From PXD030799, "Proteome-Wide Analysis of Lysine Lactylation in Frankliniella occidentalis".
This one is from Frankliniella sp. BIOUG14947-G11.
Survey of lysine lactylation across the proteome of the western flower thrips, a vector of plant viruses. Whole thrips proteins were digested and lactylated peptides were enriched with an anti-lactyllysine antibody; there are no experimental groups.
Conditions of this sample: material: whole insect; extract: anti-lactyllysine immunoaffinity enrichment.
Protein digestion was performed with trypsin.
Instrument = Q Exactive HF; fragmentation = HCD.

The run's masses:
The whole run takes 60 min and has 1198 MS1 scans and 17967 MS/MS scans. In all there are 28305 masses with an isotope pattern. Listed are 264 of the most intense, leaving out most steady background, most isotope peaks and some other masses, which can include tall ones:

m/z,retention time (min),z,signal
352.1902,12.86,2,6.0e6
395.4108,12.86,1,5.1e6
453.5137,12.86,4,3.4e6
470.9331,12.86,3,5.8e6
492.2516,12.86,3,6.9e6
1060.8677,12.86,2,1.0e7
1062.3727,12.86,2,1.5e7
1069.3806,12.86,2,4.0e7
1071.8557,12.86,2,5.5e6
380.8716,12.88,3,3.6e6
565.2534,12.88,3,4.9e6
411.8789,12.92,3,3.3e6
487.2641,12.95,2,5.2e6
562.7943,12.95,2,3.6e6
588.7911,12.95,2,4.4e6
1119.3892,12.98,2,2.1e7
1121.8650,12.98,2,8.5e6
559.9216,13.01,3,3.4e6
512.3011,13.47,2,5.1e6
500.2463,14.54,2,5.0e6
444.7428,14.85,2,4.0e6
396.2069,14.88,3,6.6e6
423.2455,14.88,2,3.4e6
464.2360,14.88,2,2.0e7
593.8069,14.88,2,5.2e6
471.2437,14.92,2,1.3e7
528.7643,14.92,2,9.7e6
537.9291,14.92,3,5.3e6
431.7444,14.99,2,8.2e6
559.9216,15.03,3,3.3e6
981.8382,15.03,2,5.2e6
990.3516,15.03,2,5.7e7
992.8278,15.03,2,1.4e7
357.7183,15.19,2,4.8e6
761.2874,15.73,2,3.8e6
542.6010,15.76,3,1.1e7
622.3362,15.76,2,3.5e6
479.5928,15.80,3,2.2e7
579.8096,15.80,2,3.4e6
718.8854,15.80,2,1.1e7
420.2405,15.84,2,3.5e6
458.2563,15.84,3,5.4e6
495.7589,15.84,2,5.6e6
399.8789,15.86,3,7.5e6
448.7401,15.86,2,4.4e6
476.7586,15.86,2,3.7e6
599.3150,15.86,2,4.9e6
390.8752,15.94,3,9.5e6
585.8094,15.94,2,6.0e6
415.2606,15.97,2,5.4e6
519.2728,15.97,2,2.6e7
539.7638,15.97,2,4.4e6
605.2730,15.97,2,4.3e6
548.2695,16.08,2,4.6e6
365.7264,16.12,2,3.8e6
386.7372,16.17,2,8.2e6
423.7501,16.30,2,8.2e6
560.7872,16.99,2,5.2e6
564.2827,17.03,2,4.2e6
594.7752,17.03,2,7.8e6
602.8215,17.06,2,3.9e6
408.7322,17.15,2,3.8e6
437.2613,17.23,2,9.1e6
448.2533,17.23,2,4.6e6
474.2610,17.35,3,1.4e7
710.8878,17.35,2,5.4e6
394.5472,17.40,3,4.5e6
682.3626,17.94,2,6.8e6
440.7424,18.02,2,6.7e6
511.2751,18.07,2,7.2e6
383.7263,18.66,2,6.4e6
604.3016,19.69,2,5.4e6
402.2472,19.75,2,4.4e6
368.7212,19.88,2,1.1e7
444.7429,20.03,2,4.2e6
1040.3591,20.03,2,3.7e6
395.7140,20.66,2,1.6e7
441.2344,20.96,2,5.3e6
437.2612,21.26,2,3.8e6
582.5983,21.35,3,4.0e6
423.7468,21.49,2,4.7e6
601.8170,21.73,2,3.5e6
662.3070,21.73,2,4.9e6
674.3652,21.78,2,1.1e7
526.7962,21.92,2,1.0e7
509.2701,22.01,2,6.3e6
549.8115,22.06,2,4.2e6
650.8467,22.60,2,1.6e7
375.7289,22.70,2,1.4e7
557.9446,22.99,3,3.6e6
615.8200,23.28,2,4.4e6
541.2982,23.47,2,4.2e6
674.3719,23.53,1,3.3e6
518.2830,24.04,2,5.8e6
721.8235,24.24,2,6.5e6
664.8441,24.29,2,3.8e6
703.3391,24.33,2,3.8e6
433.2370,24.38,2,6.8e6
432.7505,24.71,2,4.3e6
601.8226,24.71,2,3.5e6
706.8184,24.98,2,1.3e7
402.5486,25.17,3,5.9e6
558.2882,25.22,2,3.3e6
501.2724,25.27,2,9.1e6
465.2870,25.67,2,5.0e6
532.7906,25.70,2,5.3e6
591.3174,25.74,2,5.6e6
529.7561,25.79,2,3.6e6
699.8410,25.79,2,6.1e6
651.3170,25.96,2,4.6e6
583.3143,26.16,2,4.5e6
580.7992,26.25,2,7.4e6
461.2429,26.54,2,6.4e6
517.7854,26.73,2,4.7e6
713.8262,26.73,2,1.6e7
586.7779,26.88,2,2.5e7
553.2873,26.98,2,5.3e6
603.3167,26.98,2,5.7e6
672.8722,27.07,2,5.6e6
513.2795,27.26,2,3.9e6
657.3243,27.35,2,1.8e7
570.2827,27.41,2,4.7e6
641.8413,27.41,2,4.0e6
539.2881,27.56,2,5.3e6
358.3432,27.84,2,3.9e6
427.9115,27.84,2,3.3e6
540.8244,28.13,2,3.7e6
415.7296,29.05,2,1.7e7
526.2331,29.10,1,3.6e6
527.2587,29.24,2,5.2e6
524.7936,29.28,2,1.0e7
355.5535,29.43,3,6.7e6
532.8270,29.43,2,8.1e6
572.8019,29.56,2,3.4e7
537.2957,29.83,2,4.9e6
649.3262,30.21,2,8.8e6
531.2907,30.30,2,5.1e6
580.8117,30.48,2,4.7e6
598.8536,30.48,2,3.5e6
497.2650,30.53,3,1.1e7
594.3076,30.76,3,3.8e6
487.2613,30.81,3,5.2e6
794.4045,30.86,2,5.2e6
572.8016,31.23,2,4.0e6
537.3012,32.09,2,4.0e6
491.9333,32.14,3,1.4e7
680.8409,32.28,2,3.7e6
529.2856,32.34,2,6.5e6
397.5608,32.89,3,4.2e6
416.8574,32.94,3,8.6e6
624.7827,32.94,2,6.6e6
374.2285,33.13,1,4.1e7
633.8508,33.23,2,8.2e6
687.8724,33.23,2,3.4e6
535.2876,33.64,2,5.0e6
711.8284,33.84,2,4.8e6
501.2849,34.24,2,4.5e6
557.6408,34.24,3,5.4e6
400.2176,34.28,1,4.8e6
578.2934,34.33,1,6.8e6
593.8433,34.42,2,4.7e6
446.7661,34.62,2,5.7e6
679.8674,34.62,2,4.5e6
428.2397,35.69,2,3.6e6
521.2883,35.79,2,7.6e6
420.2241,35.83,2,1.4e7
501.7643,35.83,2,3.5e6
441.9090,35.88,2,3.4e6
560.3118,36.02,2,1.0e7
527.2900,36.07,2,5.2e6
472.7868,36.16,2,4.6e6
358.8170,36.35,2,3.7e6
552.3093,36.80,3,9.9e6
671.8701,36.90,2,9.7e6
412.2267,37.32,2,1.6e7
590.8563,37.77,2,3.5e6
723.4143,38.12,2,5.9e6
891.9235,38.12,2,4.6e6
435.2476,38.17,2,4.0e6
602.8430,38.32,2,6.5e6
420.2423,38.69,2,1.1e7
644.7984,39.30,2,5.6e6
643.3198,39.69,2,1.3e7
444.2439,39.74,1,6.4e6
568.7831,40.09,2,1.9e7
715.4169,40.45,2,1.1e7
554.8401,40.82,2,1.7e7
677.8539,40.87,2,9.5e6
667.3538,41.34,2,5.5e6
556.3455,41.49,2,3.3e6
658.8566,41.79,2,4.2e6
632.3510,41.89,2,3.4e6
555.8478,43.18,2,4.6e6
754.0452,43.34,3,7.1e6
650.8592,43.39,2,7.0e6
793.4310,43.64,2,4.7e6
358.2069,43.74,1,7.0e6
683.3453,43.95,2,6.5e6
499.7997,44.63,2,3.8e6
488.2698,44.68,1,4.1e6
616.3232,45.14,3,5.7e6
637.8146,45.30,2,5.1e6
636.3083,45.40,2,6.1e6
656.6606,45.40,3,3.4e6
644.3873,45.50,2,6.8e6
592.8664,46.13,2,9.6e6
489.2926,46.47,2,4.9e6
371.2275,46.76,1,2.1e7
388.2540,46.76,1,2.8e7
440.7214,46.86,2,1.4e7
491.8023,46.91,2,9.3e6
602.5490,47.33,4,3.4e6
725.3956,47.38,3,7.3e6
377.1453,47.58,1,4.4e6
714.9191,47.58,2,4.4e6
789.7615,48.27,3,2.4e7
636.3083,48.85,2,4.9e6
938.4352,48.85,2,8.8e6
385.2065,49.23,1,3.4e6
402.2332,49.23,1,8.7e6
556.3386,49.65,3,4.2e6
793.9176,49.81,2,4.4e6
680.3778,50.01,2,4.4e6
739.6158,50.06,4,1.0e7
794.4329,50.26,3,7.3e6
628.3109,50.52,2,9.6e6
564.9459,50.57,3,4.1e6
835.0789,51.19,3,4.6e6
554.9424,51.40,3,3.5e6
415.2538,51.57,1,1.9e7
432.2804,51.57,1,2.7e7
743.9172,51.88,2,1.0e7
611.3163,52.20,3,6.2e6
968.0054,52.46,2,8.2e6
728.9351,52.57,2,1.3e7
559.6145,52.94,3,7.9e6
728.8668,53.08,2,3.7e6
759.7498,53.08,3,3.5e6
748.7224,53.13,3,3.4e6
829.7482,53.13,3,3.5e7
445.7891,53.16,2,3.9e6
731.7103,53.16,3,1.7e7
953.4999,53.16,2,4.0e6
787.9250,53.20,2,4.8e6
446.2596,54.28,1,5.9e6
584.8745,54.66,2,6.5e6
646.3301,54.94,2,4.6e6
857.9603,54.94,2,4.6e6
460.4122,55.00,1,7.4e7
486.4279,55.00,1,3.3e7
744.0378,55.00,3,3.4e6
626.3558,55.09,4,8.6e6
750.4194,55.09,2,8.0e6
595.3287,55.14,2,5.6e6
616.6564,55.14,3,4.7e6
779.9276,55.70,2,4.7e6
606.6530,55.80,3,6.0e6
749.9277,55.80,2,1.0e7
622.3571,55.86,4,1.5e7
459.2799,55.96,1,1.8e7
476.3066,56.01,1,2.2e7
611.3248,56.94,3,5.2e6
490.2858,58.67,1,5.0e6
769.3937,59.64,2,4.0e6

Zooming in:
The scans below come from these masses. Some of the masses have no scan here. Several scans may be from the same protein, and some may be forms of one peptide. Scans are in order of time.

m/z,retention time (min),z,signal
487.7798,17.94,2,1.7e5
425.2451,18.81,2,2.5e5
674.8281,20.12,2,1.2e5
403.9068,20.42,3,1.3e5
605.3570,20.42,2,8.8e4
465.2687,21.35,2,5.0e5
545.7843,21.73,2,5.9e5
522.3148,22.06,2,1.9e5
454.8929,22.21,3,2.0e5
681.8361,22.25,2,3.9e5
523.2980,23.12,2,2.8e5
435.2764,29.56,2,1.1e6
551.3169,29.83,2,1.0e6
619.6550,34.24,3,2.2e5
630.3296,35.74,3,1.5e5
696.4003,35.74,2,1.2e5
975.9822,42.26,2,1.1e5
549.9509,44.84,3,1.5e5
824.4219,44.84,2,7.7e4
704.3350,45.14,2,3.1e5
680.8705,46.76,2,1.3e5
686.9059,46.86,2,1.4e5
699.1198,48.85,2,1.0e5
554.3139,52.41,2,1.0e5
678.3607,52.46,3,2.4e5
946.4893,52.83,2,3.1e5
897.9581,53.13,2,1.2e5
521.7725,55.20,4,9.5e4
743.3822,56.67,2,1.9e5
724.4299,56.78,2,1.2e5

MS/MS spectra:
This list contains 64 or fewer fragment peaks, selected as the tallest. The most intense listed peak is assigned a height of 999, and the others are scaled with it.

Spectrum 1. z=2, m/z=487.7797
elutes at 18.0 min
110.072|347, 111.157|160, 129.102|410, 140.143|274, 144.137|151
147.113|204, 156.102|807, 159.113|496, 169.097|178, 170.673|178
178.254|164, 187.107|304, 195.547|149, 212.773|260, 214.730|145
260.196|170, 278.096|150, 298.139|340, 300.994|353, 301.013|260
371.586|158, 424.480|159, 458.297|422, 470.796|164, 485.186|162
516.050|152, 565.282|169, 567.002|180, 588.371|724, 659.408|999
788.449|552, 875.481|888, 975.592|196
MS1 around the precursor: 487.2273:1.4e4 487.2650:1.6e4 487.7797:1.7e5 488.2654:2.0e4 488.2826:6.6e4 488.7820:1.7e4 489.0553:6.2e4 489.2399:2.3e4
Identified fragments: {"y_1 +K": 147.113, "y_2 +I": 260.196, "y_5 +GAK[Lactyl]": 588.371, "y_6 +A": 659.408, "y_7 +E": 788.449, "y_8 +S": 875.481, "b_2 +VS": 187.107, "y_1-H2O": 129.102, "b_2-H2O": 169.097, "b_3-H2O": 298.139, "a_2": 159.113}
Potential peptides:
* VSEAGAK[Lactyl]IK (confidence 90%)
From: Synapse-associated protein of 47 kDa isoform X1 (LOC113210714, A0A6J1SUQ6, Frankliniella occidentalis)

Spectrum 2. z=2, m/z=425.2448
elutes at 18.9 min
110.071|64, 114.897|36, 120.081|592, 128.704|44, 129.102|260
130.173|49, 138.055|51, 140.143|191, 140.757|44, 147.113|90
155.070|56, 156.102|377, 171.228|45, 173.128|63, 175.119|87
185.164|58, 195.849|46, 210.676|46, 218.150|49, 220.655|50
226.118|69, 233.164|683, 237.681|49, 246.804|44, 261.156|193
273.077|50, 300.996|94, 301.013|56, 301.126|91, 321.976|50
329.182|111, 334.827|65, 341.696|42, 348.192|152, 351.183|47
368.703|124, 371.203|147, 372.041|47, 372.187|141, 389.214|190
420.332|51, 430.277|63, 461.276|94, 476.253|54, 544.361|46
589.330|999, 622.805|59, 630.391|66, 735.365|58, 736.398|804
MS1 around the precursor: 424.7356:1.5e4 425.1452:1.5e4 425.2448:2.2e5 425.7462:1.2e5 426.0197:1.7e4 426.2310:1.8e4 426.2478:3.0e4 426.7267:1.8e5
Identified fragments: {"y_1 +K": 147.113, "y_3 +NK[Lactyl]": 461.276, "y_5 +AG": 589.330, "y_6 +F": 736.398, "y_6 2+": 368.703, "b_2 +LF": 261.156, "b_4 +AG": 389.214, "y_1-H2O": 129.102, "b_4-H2O": 371.203, "a_2": 233.164, "GNK[Lactyl] internal": 372.187, "immonium F": 120.081}
Potential peptides:
* LFAGNK[Lactyl]K (confidence 80%)
From: Protein mesh (KUF71_025618, A0AAE1LED9, Frankliniella fusca), if the peptide is right

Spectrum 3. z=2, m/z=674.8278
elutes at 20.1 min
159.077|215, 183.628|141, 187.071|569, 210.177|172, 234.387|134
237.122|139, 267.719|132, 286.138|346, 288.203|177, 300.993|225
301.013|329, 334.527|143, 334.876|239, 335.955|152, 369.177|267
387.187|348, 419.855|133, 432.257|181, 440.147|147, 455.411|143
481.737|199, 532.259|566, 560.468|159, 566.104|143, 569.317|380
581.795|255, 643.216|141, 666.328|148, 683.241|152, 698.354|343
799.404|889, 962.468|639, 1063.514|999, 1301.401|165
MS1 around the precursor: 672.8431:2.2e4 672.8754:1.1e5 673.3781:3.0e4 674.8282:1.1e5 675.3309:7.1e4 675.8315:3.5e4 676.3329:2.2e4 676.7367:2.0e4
Identified fragments: {"y_3 +AK[Carboxymethyl]R": 432.257, "y_4 +H": 569.317, "y_5 +E": 698.354, "y_6 +T": 799.404, "y_7 +Y": 962.468, "y_7 2+": 481.737, "y_8 +T": 1063.514, "y_8 2+": 532.259, "y_9 2+ +V": 581.795, "b_2 +DA": 187.071, "b_3 +V": 286.138, "b_4 +T": 387.187, "b_4-H2O": 369.177, "a_2": 159.077}
Potential peptides:
* DAVTYTEHAK[Carboxymethyl]R (confidence 70%)
From: Histone H4 (LOC127751549, A0A9C6XU46, Frankliniella occidentalis), if the peptide is right

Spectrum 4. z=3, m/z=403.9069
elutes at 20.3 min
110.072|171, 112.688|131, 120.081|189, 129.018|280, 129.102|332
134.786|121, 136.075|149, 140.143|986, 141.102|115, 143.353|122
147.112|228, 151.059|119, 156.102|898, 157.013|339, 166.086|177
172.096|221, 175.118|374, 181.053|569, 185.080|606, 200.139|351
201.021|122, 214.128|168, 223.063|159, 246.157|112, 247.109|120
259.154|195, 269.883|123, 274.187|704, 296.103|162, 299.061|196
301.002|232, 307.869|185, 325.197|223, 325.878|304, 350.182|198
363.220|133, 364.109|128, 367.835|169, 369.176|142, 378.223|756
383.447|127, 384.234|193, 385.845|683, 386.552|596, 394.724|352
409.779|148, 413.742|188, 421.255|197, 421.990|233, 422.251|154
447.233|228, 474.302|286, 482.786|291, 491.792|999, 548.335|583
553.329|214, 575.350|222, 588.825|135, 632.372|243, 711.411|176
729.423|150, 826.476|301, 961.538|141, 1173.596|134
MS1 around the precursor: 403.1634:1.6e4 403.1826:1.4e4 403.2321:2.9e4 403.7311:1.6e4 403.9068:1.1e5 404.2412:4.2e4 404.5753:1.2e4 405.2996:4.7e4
Identified fragments: {"y_1 +R": 175.118, "y_2 +V": 274.187, "y_3 +K[Lactyl]": 474.302, "y_4 +T": 575.350, "y_5 +G": 632.372, "y_6 +P": 729.423, "y_7 +P": 826.476, "y_7 2+": 413.742, "y_8 2+ +R": 491.792, "y_9 2+ +L": 548.335, "b_3 +NLR": 384.234, "y_6-H2O": 711.411, "y_8-H2O 2+": 482.786, "a_2": 200.139}
Potential peptides:
* NLRPPGTK[Lactyl]VR (confidence 90%)
From: very-long-chain enoyl-CoA reductase (LOC113210083, A0A6J1SS28, Frankliniella occidentalis)

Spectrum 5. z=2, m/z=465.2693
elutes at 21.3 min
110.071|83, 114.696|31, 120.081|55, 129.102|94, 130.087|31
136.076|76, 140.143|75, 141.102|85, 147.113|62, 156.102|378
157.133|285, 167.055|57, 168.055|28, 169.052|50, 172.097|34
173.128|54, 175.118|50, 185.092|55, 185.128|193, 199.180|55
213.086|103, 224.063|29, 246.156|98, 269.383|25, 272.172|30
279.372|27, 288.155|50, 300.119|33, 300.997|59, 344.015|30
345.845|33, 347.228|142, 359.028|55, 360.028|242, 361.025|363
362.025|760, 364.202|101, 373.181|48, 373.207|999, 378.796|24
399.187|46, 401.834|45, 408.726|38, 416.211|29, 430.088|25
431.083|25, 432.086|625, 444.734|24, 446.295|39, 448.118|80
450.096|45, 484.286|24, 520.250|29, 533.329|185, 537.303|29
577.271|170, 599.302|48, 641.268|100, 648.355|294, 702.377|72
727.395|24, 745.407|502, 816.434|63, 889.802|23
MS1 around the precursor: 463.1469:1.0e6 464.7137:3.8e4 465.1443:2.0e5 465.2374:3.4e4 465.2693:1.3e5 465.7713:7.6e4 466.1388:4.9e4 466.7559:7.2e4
Identified fragments: {"y_1 +K": 147.113, "y_2 +K[Lactyl]": 347.228, "y_3 +V": 446.295, "y_4 +S": 533.329, "y_5 +D": 648.355, "y_6 +P": 745.407, "y_6 2+": 373.207, "y_7 2+ +A": 408.726, "b_2 +IA": 185.128, "y_1-H2O": 129.102, "y_1-NH3": 130.087, "y_6-H2O": 727.395, "y_6-H2O 2+": 364.202, "a_2": 157.133, "PDS internal": 300.119, "PDSV internal": 399.187, "PDSVK[Lactyl] internal": 599.302}
Potential peptides:
* IAPDSVK[Lactyl]K (confidence 90%)
From: Calponin (LOC113217625, A0A6J1TRS2, Frankliniella occidentalis)

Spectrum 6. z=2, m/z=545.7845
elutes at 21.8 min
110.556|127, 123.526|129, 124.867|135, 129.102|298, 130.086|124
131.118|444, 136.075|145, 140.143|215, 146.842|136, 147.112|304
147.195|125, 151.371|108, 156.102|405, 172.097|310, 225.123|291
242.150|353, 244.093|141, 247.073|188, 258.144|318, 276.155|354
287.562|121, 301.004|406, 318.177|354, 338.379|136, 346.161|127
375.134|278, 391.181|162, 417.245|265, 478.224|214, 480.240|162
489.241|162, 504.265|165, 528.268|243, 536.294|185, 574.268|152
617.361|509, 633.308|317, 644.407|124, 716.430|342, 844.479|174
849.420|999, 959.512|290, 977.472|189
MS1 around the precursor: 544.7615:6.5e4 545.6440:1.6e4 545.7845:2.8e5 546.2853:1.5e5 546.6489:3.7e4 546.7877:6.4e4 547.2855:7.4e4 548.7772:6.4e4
Identified fragments: {"y_1 +K": 147.112, "y_4 +GGG": 318.177, "y_5 +V": 417.245, "y_6 +K[Lactyl]": 617.361, "y_7 +V": 716.430, "y_8 +Q": 844.479, "y_9 +D": 959.512, "b_2 +MD": 247.073, "b_3 +Q": 375.134, "y_1-H2O": 129.102, "y_1-NH3": 130.086}
Potential peptides:
* MDQVK[Lactyl]VGGGK (confidence 90%)
From: Lysosomal aspartic protease (LOC113217620, A0A6J1TJA7, Frankliniella occidentalis)

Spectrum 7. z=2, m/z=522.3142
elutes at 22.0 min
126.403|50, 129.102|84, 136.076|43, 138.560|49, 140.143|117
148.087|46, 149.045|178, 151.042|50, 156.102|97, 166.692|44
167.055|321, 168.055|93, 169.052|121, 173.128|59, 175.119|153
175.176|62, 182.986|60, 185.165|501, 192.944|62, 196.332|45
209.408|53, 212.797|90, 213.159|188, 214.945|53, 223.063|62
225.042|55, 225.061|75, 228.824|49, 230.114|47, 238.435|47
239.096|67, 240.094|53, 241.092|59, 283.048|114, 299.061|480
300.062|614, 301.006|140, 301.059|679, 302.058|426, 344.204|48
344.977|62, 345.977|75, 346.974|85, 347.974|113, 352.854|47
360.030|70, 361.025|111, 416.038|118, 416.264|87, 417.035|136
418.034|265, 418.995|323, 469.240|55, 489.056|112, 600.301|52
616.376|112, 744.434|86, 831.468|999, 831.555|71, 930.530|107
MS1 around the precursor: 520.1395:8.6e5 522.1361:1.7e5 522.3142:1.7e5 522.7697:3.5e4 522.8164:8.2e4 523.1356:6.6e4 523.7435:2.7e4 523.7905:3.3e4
Identified fragments: {"y_1 +R": 175.119, "y_3 +QI": 416.264, "y_4 +K[Lactyl]": 616.376, "y_5 +Q": 744.434, "y_6 +S": 831.468, "y_7 +V": 930.530, "b_2 +IV": 213.159, "a_2": 185.165}
Potential peptides:
* IVSQK[Lactyl]QIR (confidence 90%)
From: Ras-related protein Rab-11A (LOC113214902, A0A6J1TH73, Frankliniella occidentalis)

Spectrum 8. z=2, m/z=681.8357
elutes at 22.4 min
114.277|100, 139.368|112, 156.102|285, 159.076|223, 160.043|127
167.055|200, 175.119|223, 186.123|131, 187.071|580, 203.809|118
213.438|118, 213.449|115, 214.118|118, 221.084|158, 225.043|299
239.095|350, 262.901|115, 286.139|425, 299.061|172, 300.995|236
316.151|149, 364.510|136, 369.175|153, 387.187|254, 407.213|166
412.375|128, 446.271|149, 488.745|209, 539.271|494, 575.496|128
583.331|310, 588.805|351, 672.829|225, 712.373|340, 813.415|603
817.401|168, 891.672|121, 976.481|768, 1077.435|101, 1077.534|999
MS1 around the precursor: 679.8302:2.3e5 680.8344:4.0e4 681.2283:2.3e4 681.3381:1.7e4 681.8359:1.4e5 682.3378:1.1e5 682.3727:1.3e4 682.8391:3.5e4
Identified fragments: {"y_1 +R": 175.119, "y_3 +AK[Lactyl]": 446.271, "y_4 +H": 583.331, "y_5 +E": 712.373, "y_6 +T": 813.415, "y_6 2+": 407.213, "y_7 +Y": 976.481, "y_7 2+": 488.745, "y_8 +T": 1077.534, "y_8 2+": 539.271, "y_9 2+ +V": 588.805, "b_2 +DA": 187.071, "b_3 +V": 286.139, "b_4 +T": 387.187, "b_4-H2O": 369.175, "a_2": 159.076, "prec-H2O 2+": 672.829}
Potential peptides:
* DAVTYTEHAK[Lactyl]R (confidence 90%)
From: Histone H4 (LOC127751549, A0A9C6XU46, Frankliniella occidentalis)

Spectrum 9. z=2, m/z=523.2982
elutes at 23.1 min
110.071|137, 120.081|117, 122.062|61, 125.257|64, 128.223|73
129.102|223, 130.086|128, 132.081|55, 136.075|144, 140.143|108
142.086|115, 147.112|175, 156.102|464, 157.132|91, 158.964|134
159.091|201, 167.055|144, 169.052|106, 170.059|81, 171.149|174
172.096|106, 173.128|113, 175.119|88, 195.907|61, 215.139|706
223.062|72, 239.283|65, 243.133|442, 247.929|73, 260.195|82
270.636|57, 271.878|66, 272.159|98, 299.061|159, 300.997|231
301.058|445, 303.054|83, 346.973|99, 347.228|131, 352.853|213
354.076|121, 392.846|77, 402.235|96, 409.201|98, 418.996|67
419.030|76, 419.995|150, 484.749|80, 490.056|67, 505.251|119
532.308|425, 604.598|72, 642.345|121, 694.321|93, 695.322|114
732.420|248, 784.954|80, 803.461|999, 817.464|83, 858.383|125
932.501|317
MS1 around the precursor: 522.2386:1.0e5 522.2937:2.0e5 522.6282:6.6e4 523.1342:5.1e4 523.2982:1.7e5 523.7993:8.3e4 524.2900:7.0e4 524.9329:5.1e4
Identified fragments: {"y_1 +K": 147.112, "y_2 +L": 260.195, "y_3 +S": 347.228, "y_5 +GQ": 532.308, "y_6 +K[Lactyl]": 732.420, "y_7 +A": 803.461, "y_7 2+": 402.235, "y_8 +E": 932.501, "b_2 +LE": 243.133, "y_1-H2O": 129.102, "y_1-NH3": 130.086, "a_2": 215.139}
Potential peptides:
* LEAK[Lactyl]GQSLK (confidence 90%)
From: very-long-chain enoyl-CoA reductase (LOC113210083, A0A6J1SS28, Frankliniella occidentalis)

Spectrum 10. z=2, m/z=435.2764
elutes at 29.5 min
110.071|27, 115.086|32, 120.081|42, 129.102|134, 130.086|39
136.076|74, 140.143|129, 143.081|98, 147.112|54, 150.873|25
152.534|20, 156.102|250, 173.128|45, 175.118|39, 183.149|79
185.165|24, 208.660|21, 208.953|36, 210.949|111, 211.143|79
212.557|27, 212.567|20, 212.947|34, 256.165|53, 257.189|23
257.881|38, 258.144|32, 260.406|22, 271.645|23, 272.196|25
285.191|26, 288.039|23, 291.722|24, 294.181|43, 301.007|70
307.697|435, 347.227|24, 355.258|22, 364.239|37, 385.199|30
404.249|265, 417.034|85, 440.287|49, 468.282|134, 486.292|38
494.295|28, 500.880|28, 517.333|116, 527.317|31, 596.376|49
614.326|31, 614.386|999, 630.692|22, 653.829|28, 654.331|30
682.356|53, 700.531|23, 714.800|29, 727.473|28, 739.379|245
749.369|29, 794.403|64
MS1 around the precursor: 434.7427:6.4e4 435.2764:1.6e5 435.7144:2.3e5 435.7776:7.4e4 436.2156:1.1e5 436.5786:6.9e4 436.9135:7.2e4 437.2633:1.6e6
Identified fragments: {"y_1 +K": 147.112, "y_2 +K[Lactyl]": 347.227, "y_3 +G": 404.249, "y_4 +I": 517.333, "y_5 +P": 614.386, "y_5 2+": 307.697, "y_6 +I": 727.473, "y_6 2+": 364.239, "b_2 +AA": 143.081, "b_3 +I": 256.165, "y_1-H2O": 129.102, "y_1-NH3": 130.086, "a_2": 115.086, "IP-CO internal": 183.149, "IP internal": 211.143, "GK[Lactyl] internal": 258.144, "PIGK[Lactyl] internal": 468.282}
Potential peptides:
* AAIPIGK[Lactyl]K (confidence 90%)
From: Reticulon-like protein (LOC113206557, A0A6J1SB92, Frankliniella occidentalis)

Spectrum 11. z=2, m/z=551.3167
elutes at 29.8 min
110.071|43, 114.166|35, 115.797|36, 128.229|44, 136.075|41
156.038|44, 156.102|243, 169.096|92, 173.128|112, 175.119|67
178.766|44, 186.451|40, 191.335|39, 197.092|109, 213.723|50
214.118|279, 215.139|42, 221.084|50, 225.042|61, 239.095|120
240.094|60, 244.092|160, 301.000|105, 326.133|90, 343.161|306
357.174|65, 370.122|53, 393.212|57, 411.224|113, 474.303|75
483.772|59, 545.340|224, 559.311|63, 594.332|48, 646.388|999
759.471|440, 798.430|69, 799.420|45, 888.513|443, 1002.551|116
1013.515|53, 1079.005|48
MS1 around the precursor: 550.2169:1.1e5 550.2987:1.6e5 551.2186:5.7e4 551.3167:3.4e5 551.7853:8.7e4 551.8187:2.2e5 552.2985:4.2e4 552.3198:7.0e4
Identified fragments: {"y_1 +R": 175.119, "y_3 +K[Lactyl]V": 474.303, "y_4 +A": 545.340, "y_5 +T": 646.388, "y_6 +I": 759.471, "y_7 +E": 888.513, "y_8 +N": 1002.551, "b_2 +VN": 214.118, "b_3 +E": 343.161, "b_2-NH3": 197.092, "b_3-NH3": 326.133, "IT internal": 215.139, "NE internal": 244.092, "NEI internal": 357.174}
Potential peptides:
* VNEITAK[Lactyl]VR (confidence 90%)
From: Reticulon-like protein (LOC113206557, A0A6J1SB92, Frankliniella occidentalis)

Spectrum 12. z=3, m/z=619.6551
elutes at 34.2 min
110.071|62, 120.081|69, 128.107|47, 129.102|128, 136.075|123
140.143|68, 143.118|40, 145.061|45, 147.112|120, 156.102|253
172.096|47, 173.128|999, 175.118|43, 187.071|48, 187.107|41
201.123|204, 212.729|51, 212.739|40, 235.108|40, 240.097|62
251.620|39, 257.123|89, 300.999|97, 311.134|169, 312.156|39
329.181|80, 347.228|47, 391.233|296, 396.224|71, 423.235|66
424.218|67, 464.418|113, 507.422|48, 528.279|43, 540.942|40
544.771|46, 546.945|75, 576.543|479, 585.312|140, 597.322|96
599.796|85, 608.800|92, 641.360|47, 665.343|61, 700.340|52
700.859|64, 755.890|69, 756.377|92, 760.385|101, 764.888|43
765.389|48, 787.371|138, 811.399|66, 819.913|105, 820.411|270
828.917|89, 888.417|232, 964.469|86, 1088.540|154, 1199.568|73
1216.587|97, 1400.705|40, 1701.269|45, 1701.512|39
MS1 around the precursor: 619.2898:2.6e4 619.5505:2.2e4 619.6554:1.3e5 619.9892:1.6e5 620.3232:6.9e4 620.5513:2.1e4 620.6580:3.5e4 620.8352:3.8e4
Identified fragments: {"y_1 +K": 147.112, "y_3 +PF": 391.233, "y_5 +GH": 585.312, "y_6 +D": 700.340, "y_7 +S": 787.371, "y_8 +T": 888.417, "y_9 +K[Lactyl]": 1088.540, "y_9 2+": 544.771, "y_10 +Q": 1216.587, "y_10 2+": 608.800, "y_12 +AI": 1400.705, "y_12 2+": 700.859, "y_13 2+ +Q": 764.888, "y_14 2+ +Q": 828.917, "b_2 +TV": 201.123, "b_3 +Q": 329.181, "b_5 +QA": 528.279, "b_6 +I": 641.360, "y_1-H2O": 129.102, "y_10-NH3": 1199.568, "y_10-H2O 2+": 599.796, "y_13-H2O 2+": 755.890, "y_13-NH3 2+": 756.377, "y_14-H2O 2+": 819.913, "y_14-NH3 2+": 820.411, "b_3-NH3": 312.156, "a_2": 173.128, "QQ internal": 257.123, "immonium H": 110.071, "immonium F": 120.081, "y_13 2+ 13C": 765.389}
Potential peptides:
* TVQQAIQK[Lactyl]TSDGHPFK (confidence 90%)
From: Reticulon-like protein (LOC113206557, A0A6J1SB92, Frankliniella occidentalis)

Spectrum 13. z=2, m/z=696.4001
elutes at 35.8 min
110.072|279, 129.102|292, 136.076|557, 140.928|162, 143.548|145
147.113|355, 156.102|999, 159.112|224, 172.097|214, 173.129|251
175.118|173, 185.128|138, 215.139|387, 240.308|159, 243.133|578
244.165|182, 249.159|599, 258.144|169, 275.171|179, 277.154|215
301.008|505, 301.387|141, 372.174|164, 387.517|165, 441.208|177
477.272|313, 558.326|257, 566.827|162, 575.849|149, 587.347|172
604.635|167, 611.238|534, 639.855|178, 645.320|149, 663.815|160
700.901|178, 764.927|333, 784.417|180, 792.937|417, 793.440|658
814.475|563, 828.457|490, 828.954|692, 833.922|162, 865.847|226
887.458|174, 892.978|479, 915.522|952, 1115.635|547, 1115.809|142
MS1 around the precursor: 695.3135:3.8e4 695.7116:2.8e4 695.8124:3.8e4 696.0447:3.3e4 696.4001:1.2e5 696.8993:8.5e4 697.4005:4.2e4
Identified fragments: {"y_1 +K": 147.113, "y_2 +Q": 275.171, "y_5 +QAI": 587.347, "y_7 +VQ": 814.475, "y_8 +T": 915.522, "y_9 +K[Lactyl]": 1115.635, "y_9 2+": 558.326, "y_10 2+ +Y": 639.855, "b_2 +IY": 277.154, "b_3 +K[Lactyl]": 477.272, "y_1-H2O": 129.102, "y_2-NH3": 258.144, "a_2": 249.159, "immonium Y": 136.076}
Potential peptides:
* IYK[Lactyl]TVQQAIQK (confidence 90%)
From: Reticulon-like protein (LOC113206557, A0A6J1SB92, Frankliniella occidentalis)

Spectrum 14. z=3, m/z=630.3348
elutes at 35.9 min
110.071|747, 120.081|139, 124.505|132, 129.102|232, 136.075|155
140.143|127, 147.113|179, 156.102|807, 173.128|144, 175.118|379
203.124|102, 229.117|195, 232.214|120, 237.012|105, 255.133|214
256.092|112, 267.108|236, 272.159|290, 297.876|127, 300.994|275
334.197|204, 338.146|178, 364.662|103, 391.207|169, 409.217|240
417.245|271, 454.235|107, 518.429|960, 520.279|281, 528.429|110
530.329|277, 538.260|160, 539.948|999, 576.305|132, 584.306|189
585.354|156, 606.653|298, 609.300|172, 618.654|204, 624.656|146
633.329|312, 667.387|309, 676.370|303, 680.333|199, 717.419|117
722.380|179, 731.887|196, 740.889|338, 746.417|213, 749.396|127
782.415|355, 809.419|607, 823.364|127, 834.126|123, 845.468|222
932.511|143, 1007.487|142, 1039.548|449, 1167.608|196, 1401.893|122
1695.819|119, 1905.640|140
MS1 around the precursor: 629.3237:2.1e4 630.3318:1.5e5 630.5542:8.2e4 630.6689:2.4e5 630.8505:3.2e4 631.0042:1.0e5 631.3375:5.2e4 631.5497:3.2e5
Identified fragments: {"y_1 +R": 175.118, "y_3 +IE": 417.245, "y_4 +I": 530.329, "y_5 +H": 667.387, "y_5 2+": 334.197, "y_6 +D": 782.415, "y_9 +GSI": 1039.548, "y_9 2+": 520.279, "y_10 +Q": 1167.608, "y_10 2+": 584.306, "y_12 2+ +AI": 676.370, "y_13 2+ +E": 740.889, "y_14 2+ +H": 809.419, "y_14 3+": 539.948, "y_15 3+ +K[Lactyl]": 606.653, "b_2 +AK[Lactyl]": 272.159, "b_3 +H": 409.217, "b_4 +E": 538.260, "b_5 +A": 609.300, "b_6 +I": 722.380, "b_8 2+ +QG": 454.235, "b_12 2+": 680.333, "y_13-H2O 2+": 731.887, "b_2-NH3": 255.133, "b_3-H2O": 391.207, "prec-NH3 3+": 624.656, "ID internal": 229.117, "HE internal": 267.108, "HEA internal": 338.146, "immonium H": 110.071}
Potential peptides:
* AK[Lactyl]HEAIQGSIDHIIER (confidence 90%)
From: Synaptic vesicle membrane protein VAT-1 homolog-like (LOC113204748, A0A9C6X6N9, Frankliniella occidentalis)

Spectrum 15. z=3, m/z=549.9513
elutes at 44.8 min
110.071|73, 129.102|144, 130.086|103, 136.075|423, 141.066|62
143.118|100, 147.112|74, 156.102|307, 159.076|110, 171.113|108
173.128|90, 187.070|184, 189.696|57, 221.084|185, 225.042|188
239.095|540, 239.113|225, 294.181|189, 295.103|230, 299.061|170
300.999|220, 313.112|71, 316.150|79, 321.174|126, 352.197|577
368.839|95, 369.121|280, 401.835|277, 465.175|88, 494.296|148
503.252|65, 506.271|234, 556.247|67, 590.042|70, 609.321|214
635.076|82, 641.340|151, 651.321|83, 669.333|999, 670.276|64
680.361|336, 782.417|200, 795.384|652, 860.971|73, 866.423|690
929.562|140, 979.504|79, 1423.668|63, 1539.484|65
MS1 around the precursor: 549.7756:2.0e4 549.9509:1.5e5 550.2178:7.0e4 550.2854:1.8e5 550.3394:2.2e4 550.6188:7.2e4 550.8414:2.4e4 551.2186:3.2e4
Identified fragments: {"y_1 +K": 147.112, "y_2 +F": 294.181, "y_3 +K[Lactyl]": 494.296, "y_4 +D": 609.321, "y_5 +A": 680.361, "y_6 +D": 795.384, "y_7 +A": 866.423, "y_8 +I": 979.504, "b_2 +TH": 239.113, "b_3 +L": 352.197, "b_5 +PG": 506.271, "b_6 +Y": 669.333, "b_7 +I": 782.417, "y_1-H2O": 129.102, "y_1-NH3": 130.086, "b_6-H2O": 651.321, "a_6": 641.340, "AD-CO internal": 159.076, "AD internal": 187.070, "DK[Lactyl] internal": 316.150, "immonium H": 110.071, "immonium Y": 136.075}
Potential peptides:
* THLPGYIADADK[Lactyl]FK (confidence 90%)
From: Peroxiredoxin-5 (LOC113207624, A0A6J1SH59, Frankliniella occidentalis)

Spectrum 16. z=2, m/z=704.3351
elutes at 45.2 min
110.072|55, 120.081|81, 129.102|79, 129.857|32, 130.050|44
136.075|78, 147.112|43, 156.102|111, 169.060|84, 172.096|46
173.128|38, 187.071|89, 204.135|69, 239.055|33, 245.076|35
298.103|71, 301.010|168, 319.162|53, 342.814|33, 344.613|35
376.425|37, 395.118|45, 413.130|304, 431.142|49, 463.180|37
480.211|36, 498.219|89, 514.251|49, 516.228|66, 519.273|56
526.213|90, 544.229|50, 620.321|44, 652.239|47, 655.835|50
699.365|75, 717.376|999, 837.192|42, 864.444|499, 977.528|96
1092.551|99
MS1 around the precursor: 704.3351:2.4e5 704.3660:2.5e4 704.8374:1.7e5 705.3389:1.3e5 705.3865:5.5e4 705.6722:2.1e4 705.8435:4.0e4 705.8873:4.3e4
Identified fragments: {"y_1 +K": 147.112, "y_2 +G": 204.135, "y_3 +D": 319.162, "y_4 +K[Lactyl]": 519.273, "y_5 +T": 620.321, "y_6 +P": 717.376, "y_7 +F": 864.444, "y_8 +L": 977.528, "y_9 +D": 1092.551, "b_2 +EG": 187.071, "b_4 +ED": 431.142, "b_5 +L": 544.229, "y_1-H2O": 129.102, "y_6-H2O": 699.365, "b_2-H2O": 169.060, "b_3-H2O": 298.103, "b_4-H2O": 413.130, "b_5-H2O": 526.213, "a_5": 516.228, "ED internal": 245.076, "PTK[Lactyl]D internal": 514.251, "immonium F": 120.081}
Potential peptides:
* EGEDLFPTK[Lactyl]DGK (confidence 90%)
From: Aldo-keto reductase family 1 member B1 (LOC113207808, A0A6J1SLW2, Frankliniella occidentalis)

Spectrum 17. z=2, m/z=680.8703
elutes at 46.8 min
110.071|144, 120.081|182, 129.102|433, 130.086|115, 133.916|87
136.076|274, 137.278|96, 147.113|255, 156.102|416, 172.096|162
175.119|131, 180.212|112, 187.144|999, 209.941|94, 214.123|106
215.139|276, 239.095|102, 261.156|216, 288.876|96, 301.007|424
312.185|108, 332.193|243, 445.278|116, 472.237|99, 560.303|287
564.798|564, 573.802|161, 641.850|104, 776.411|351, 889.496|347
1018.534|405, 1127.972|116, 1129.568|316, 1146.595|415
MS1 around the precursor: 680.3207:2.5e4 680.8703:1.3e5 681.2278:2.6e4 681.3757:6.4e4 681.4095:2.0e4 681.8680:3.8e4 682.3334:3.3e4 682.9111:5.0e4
Identified fragments: {"y_1 +K": 147.113, "y_6": 776.411, "y_7 +L": 889.496, "y_8 +E": 1018.534, "y_9 +Q": 1146.595, "y_9 2+": 573.802, "b_2 +TL": 215.139, "b_4 +QE": 472.237, "y_1-H2O": 129.102, "y_1-NH3": 130.086, "y_9-NH3": 1129.568, "y_9-H2O 2+": 564.798, "a_2": 187.144}
Potential peptides:
* TLQELDNK[Lactyl]LSK (confidence 80%)
From: Translation initiation factor eIF2B subunit alpha (KUF71_019478, A0AAE1L888, Frankliniella fusca), if the peptide is right

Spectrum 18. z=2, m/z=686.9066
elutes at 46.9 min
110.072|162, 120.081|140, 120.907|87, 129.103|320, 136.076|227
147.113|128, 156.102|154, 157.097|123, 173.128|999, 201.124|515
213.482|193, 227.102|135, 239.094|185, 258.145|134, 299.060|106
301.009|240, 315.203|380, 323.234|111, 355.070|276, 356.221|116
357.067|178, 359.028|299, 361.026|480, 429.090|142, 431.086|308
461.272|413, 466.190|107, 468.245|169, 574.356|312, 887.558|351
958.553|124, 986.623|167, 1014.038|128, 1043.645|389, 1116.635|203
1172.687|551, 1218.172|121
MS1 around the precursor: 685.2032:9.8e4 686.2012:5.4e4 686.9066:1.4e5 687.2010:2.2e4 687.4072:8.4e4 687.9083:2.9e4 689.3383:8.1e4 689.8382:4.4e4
Identified fragments: {"y_1 +K": 147.113, "y_5": 461.272, "y_6 +I": 574.356, "y_8 +K[Lactyl]I": 887.558, "y_9 +V": 986.623, "y_10 +G": 1043.645, "y_11 +E": 1172.687, "b_2 +TV": 201.124, "y_1-H2O": 129.103, "b_5-H2O": 468.245, "a_2": 173.128, "GV internal": 157.097, "VAS internal": 258.145}
Potential peptides:
* TVEGVK[Lactyl]IIGVASK (confidence 90%)
From: Synaptic vesicle membrane protein VAT-1 homolog-like (LOC113204748, A0A9C6X6N9, Frankliniella occidentalis)

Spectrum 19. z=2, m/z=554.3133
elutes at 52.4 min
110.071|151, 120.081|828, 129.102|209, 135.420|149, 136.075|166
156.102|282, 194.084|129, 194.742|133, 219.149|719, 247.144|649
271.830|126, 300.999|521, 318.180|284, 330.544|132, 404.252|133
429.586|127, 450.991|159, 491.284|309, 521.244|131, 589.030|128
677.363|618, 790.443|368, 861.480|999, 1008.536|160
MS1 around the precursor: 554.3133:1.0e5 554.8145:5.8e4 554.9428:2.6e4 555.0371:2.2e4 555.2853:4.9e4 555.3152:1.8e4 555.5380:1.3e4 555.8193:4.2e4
Identified fragments: {"y_3 +K[Lactyl]GK": 404.252, "y_4 +S": 491.284, "y_5 +W": 677.363, "y_6 +L": 790.443, "y_7 +A": 861.480, "y_8 +F": 1008.536, "b_2 +VF": 247.144, "b_3 +A": 318.180, "y_1-H2O": 129.102, "a_2": 219.149, "immonium F": 120.081}
Potential peptides:
* VFALWSK[Lactyl]GK (confidence 85%)
From: Synaptic vesicle membrane protein VAT-1 homolog-like (LOC113204748, A0A9C6X6N9, Frankliniella occidentalis)

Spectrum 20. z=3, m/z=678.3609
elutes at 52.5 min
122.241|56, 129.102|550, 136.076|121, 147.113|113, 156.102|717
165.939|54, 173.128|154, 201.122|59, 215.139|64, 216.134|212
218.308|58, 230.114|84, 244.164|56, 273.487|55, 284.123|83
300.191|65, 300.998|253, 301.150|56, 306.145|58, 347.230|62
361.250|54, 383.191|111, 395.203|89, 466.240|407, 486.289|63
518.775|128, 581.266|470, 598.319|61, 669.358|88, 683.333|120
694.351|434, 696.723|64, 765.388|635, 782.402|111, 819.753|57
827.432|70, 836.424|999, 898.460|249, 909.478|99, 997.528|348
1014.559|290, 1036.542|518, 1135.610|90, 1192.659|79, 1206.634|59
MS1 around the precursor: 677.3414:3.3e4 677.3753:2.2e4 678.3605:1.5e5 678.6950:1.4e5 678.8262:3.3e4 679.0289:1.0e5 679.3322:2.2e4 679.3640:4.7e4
Identified fragments: {"y_3 +GYR": 395.203, "y_4 +A": 466.240, "y_5 +D": 581.266, "y_6 +I": 694.351, "y_7 +A": 765.388, "y_8 +A": 836.424, "y_9 +K[Lactyl]": 1036.542, "y_9 2+": 518.775, "y_10 +V": 1135.610, "y_17 2+": 909.478, "b_2 +SK": 216.134, "b_6": 598.319, "b_8 +TQ": 827.432, "b_9 +A": 898.460, "b_10 +V": 997.528, "VT-CO internal": 173.128, "VT internal": 201.122, "TQ internal": 230.114, "PGE internal": 284.123, "VK[Lactyl] internal": 300.191, "TQA internal": 301.150, "PGEV internal": 383.191, "immonium Y": 136.076}
Potential peptides:
* SKPGEVTQAVK[Lactyl]AAIDAGYR (confidence 90%)
From: Aldo-keto reductase family 1 member B1 (LOC113207808, A0A6J1SLW2, Frankliniella occidentalis)

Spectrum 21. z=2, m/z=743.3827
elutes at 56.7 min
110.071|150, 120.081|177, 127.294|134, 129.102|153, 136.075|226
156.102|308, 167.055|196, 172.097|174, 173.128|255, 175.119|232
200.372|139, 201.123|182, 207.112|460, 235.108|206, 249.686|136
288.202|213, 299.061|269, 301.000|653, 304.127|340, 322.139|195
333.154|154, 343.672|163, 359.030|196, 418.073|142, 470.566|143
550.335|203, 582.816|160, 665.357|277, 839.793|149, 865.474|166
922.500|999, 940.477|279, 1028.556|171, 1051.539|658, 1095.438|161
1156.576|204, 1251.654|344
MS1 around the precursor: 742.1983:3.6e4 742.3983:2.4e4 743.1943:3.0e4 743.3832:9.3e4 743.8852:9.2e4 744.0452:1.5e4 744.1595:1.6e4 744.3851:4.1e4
Identified fragments: {"y_1 +R": 175.119, "y_2 +L": 288.202, "y_4 +YV": 550.335, "y_5 +D": 665.357, "y_6 +K[Lactyl]": 865.474, "y_7 +G": 922.500, "y_8 +E": 1051.539, "y_9 2+ +L": 582.816, "y_10 +S": 1251.654, "b_2 +SF": 235.108, "b_3 +S": 322.139, "b_3-H2O": 304.127, "a_2": 207.112, "SL-CO internal": 173.128, "SL internal": 201.123, "immonium F": 120.081, "immonium Y": 136.075}
Potential peptides:
* SFSLEGK[Lactyl]DYVLR (confidence 90%)
From: Lysosomal aspartic protease (LOC113217620, A0A6J1TJA7, Frankliniella occidentalis)

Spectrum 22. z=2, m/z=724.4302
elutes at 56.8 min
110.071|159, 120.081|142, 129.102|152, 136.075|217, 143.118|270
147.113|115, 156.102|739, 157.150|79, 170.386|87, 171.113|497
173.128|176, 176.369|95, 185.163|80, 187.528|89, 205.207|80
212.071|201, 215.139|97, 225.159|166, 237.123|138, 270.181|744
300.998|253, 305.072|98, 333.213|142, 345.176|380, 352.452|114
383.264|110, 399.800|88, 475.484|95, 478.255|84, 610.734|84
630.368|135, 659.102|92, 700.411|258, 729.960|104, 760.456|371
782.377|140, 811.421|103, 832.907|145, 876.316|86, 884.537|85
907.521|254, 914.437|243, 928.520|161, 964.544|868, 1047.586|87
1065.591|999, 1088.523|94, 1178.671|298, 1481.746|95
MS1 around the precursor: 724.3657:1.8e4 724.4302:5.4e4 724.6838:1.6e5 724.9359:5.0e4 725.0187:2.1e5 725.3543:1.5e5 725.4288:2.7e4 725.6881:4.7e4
Identified fragments: {"y_1 +K": 147.113, "y_3 +SV": 333.213, "y_7": 760.456, "y_8 +F": 907.521, "y_9 +G": 964.544, "y_10 +T": 1065.591, "y_11 +L": 1178.671, "b_2 +AV": 171.113, "b_3 +V": 270.181, "b_4 +L": 383.264, "y_1-H2O": 129.102, "y_10-H2O": 1047.586, "y_12-H2O 2+": 630.368, "a_2": 143.118, "LT internal": 215.139, "immonium F": 120.081}
Potential peptides:
* AVVLTGFGGLK[Lactyl]SVK (confidence 90%)
From: Synaptic vesicle membrane protein VAT-1 homolog-like (LOC113204748, A0A9C6X6N9, Frankliniella occidentalis)

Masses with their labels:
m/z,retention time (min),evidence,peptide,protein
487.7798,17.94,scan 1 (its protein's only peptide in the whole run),VSEAGAK[Lactyl]IK,Synapse-associated protein of 47 kDa isoform X1 (A0A6J1SUQ6) (rests on one peptide)
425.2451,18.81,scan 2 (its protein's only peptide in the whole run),LFAGNK[Lactyl]K (uncertain),"Protein mesh (A0AAE1LED9), if the peptide is right (rests on one peptide)"
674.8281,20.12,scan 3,DAVTYTEHAK[Carboxymethyl]R (uncertain),"Histone H4 (A0A9C6XU46), if the peptide is right"
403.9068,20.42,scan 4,NLRPPGTK[Lactyl]VR,very-long-chain enoyl-CoA reductase (A0A6J1SS28)
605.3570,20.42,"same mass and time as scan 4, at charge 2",NLRPPGTK[Lactyl]VR,very-long-chain enoyl-CoA reductase (A0A6J1SS28)
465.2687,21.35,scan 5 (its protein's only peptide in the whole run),IAPDSVK[Lactyl]K,Calponin (A0A6J1TRS2) (rests on one peptide)
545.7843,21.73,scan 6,MDQVK[Lactyl]VGGGK,Lysosomal aspartic protease (A0A6J1TJA7)
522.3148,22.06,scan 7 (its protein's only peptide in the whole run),IVSQK[Lactyl]QIR,Ras-related protein Rab-11A (A0A6J1TH73) (rests on one peptide)
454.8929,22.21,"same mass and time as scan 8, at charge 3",DAVTYTEHAK[Lactyl]R,Histone H4 (A0A9C6XU46)
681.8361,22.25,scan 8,DAVTYTEHAK[Lactyl]R,Histone H4 (A0A9C6XU46)
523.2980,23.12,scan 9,LEAK[Lactyl]GQSLK,very-long-chain enoyl-CoA reductase (A0A6J1SS28)
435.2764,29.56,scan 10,AAIPIGK[Lactyl]K,Reticulon-like protein (A0A6J1SB92)
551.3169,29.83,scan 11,VNEITAK[Lactyl]VR,Reticulon-like protein (A0A6J1SB92)
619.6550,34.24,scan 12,TVQQAIQK[Lactyl]TSDGHPFK,Reticulon-like protein (A0A6J1SB92)
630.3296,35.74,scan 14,AK[Lactyl]HEAIQGSIDHIIER,Synaptic vesicle membrane protein VAT-1 homolog-like (A0A9C6X6N9)
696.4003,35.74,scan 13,IYK[Lactyl]TVQQAIQK,Reticulon-like protein (A0A6J1SB92)
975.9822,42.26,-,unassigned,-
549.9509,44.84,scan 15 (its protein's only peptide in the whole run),THLPGYIADADK[Lactyl]FK,Peroxiredoxin-5 (A0A6J1SH59) (rests on one peptide)
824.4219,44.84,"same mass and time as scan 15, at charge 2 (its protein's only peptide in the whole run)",THLPGYIADADK[Lactyl]FK,Peroxiredoxin-5 (A0A6J1SH59) (rests on one peptide)
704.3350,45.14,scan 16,EGEDLFPTK[Lactyl]DGK,Aldo-keto reductase family 1 member B1 (A0A6J1SLW2)
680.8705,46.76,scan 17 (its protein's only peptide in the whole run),TLQELDNK[Lactyl]LSK (uncertain),"Translation initiation factor eIF2B subunit alpha (A0AAE1L888), if the peptide is right (rests on one peptide)"
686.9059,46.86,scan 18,TVEGVK[Lactyl]IIGVASK,Synaptic vesicle membrane protein VAT-1 homolog-like (A0A9C6X6N9)
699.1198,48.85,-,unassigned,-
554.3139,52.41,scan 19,VFALWSK[Lactyl]GK,Synaptic vesicle membrane protein VAT-1 homolog-like (A0A9C6X6N9)
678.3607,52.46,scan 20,SKPGEVTQAVK[Lactyl]AAIDAGYR,Aldo-keto reductase family 1 member B1 (A0A6J1SLW2)
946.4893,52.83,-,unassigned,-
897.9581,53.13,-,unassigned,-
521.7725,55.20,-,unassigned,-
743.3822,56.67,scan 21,SFSLEGK[Lactyl]DYVLR,Lysosomal aspartic protease (A0A6J1TJA7)
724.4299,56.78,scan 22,AVVLTGFGGLK[Lactyl]SVK,Synaptic vesicle membrane protein VAT-1 homolog-like (A0A9C6X6N9)

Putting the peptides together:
- Scans 4 and 9: 2 peptides of very-long-chain enoyl-CoA reductase (LOC113210083, A0A6J1SS28, Frankliniella occidentalis). These scans cover residues 47-55 and 209-218 of its 300 residues.
- Scans 6 and 21: 2 peptides of Lysosomal aspartic protease (LOC113217620, A0A6J1TJA7, Frankliniella occidentalis). These scans cover residues 254-263 and 327-338 of its 391 residues.
- Scans 10, 11, 12 and 13: 4 peptides of Reticulon-like protein (LOC113206557, A0A6J1SB92, Frankliniella occidentalis). These scans cover residues 336-354 and 453-469 of its 476 residues.
- Scans 14, 18, 19 and 22: 4 peptides of Synaptic vesicle membrane protein VAT-1 homolog-like (LOC113204748, A0A9C6X6N9, Frankliniella occidentalis). These scans cover residues 48-61, 207-235 and 342-350 of its 446 residues.
- Scans 16 and 20: 2 peptides of Aldo-keto reductase family 1 member B1 (LOC113207808, A0A6J1SLW2, Frankliniella occidentalis). These scans cover residues 27-45 and 122-133 of its 317 residues.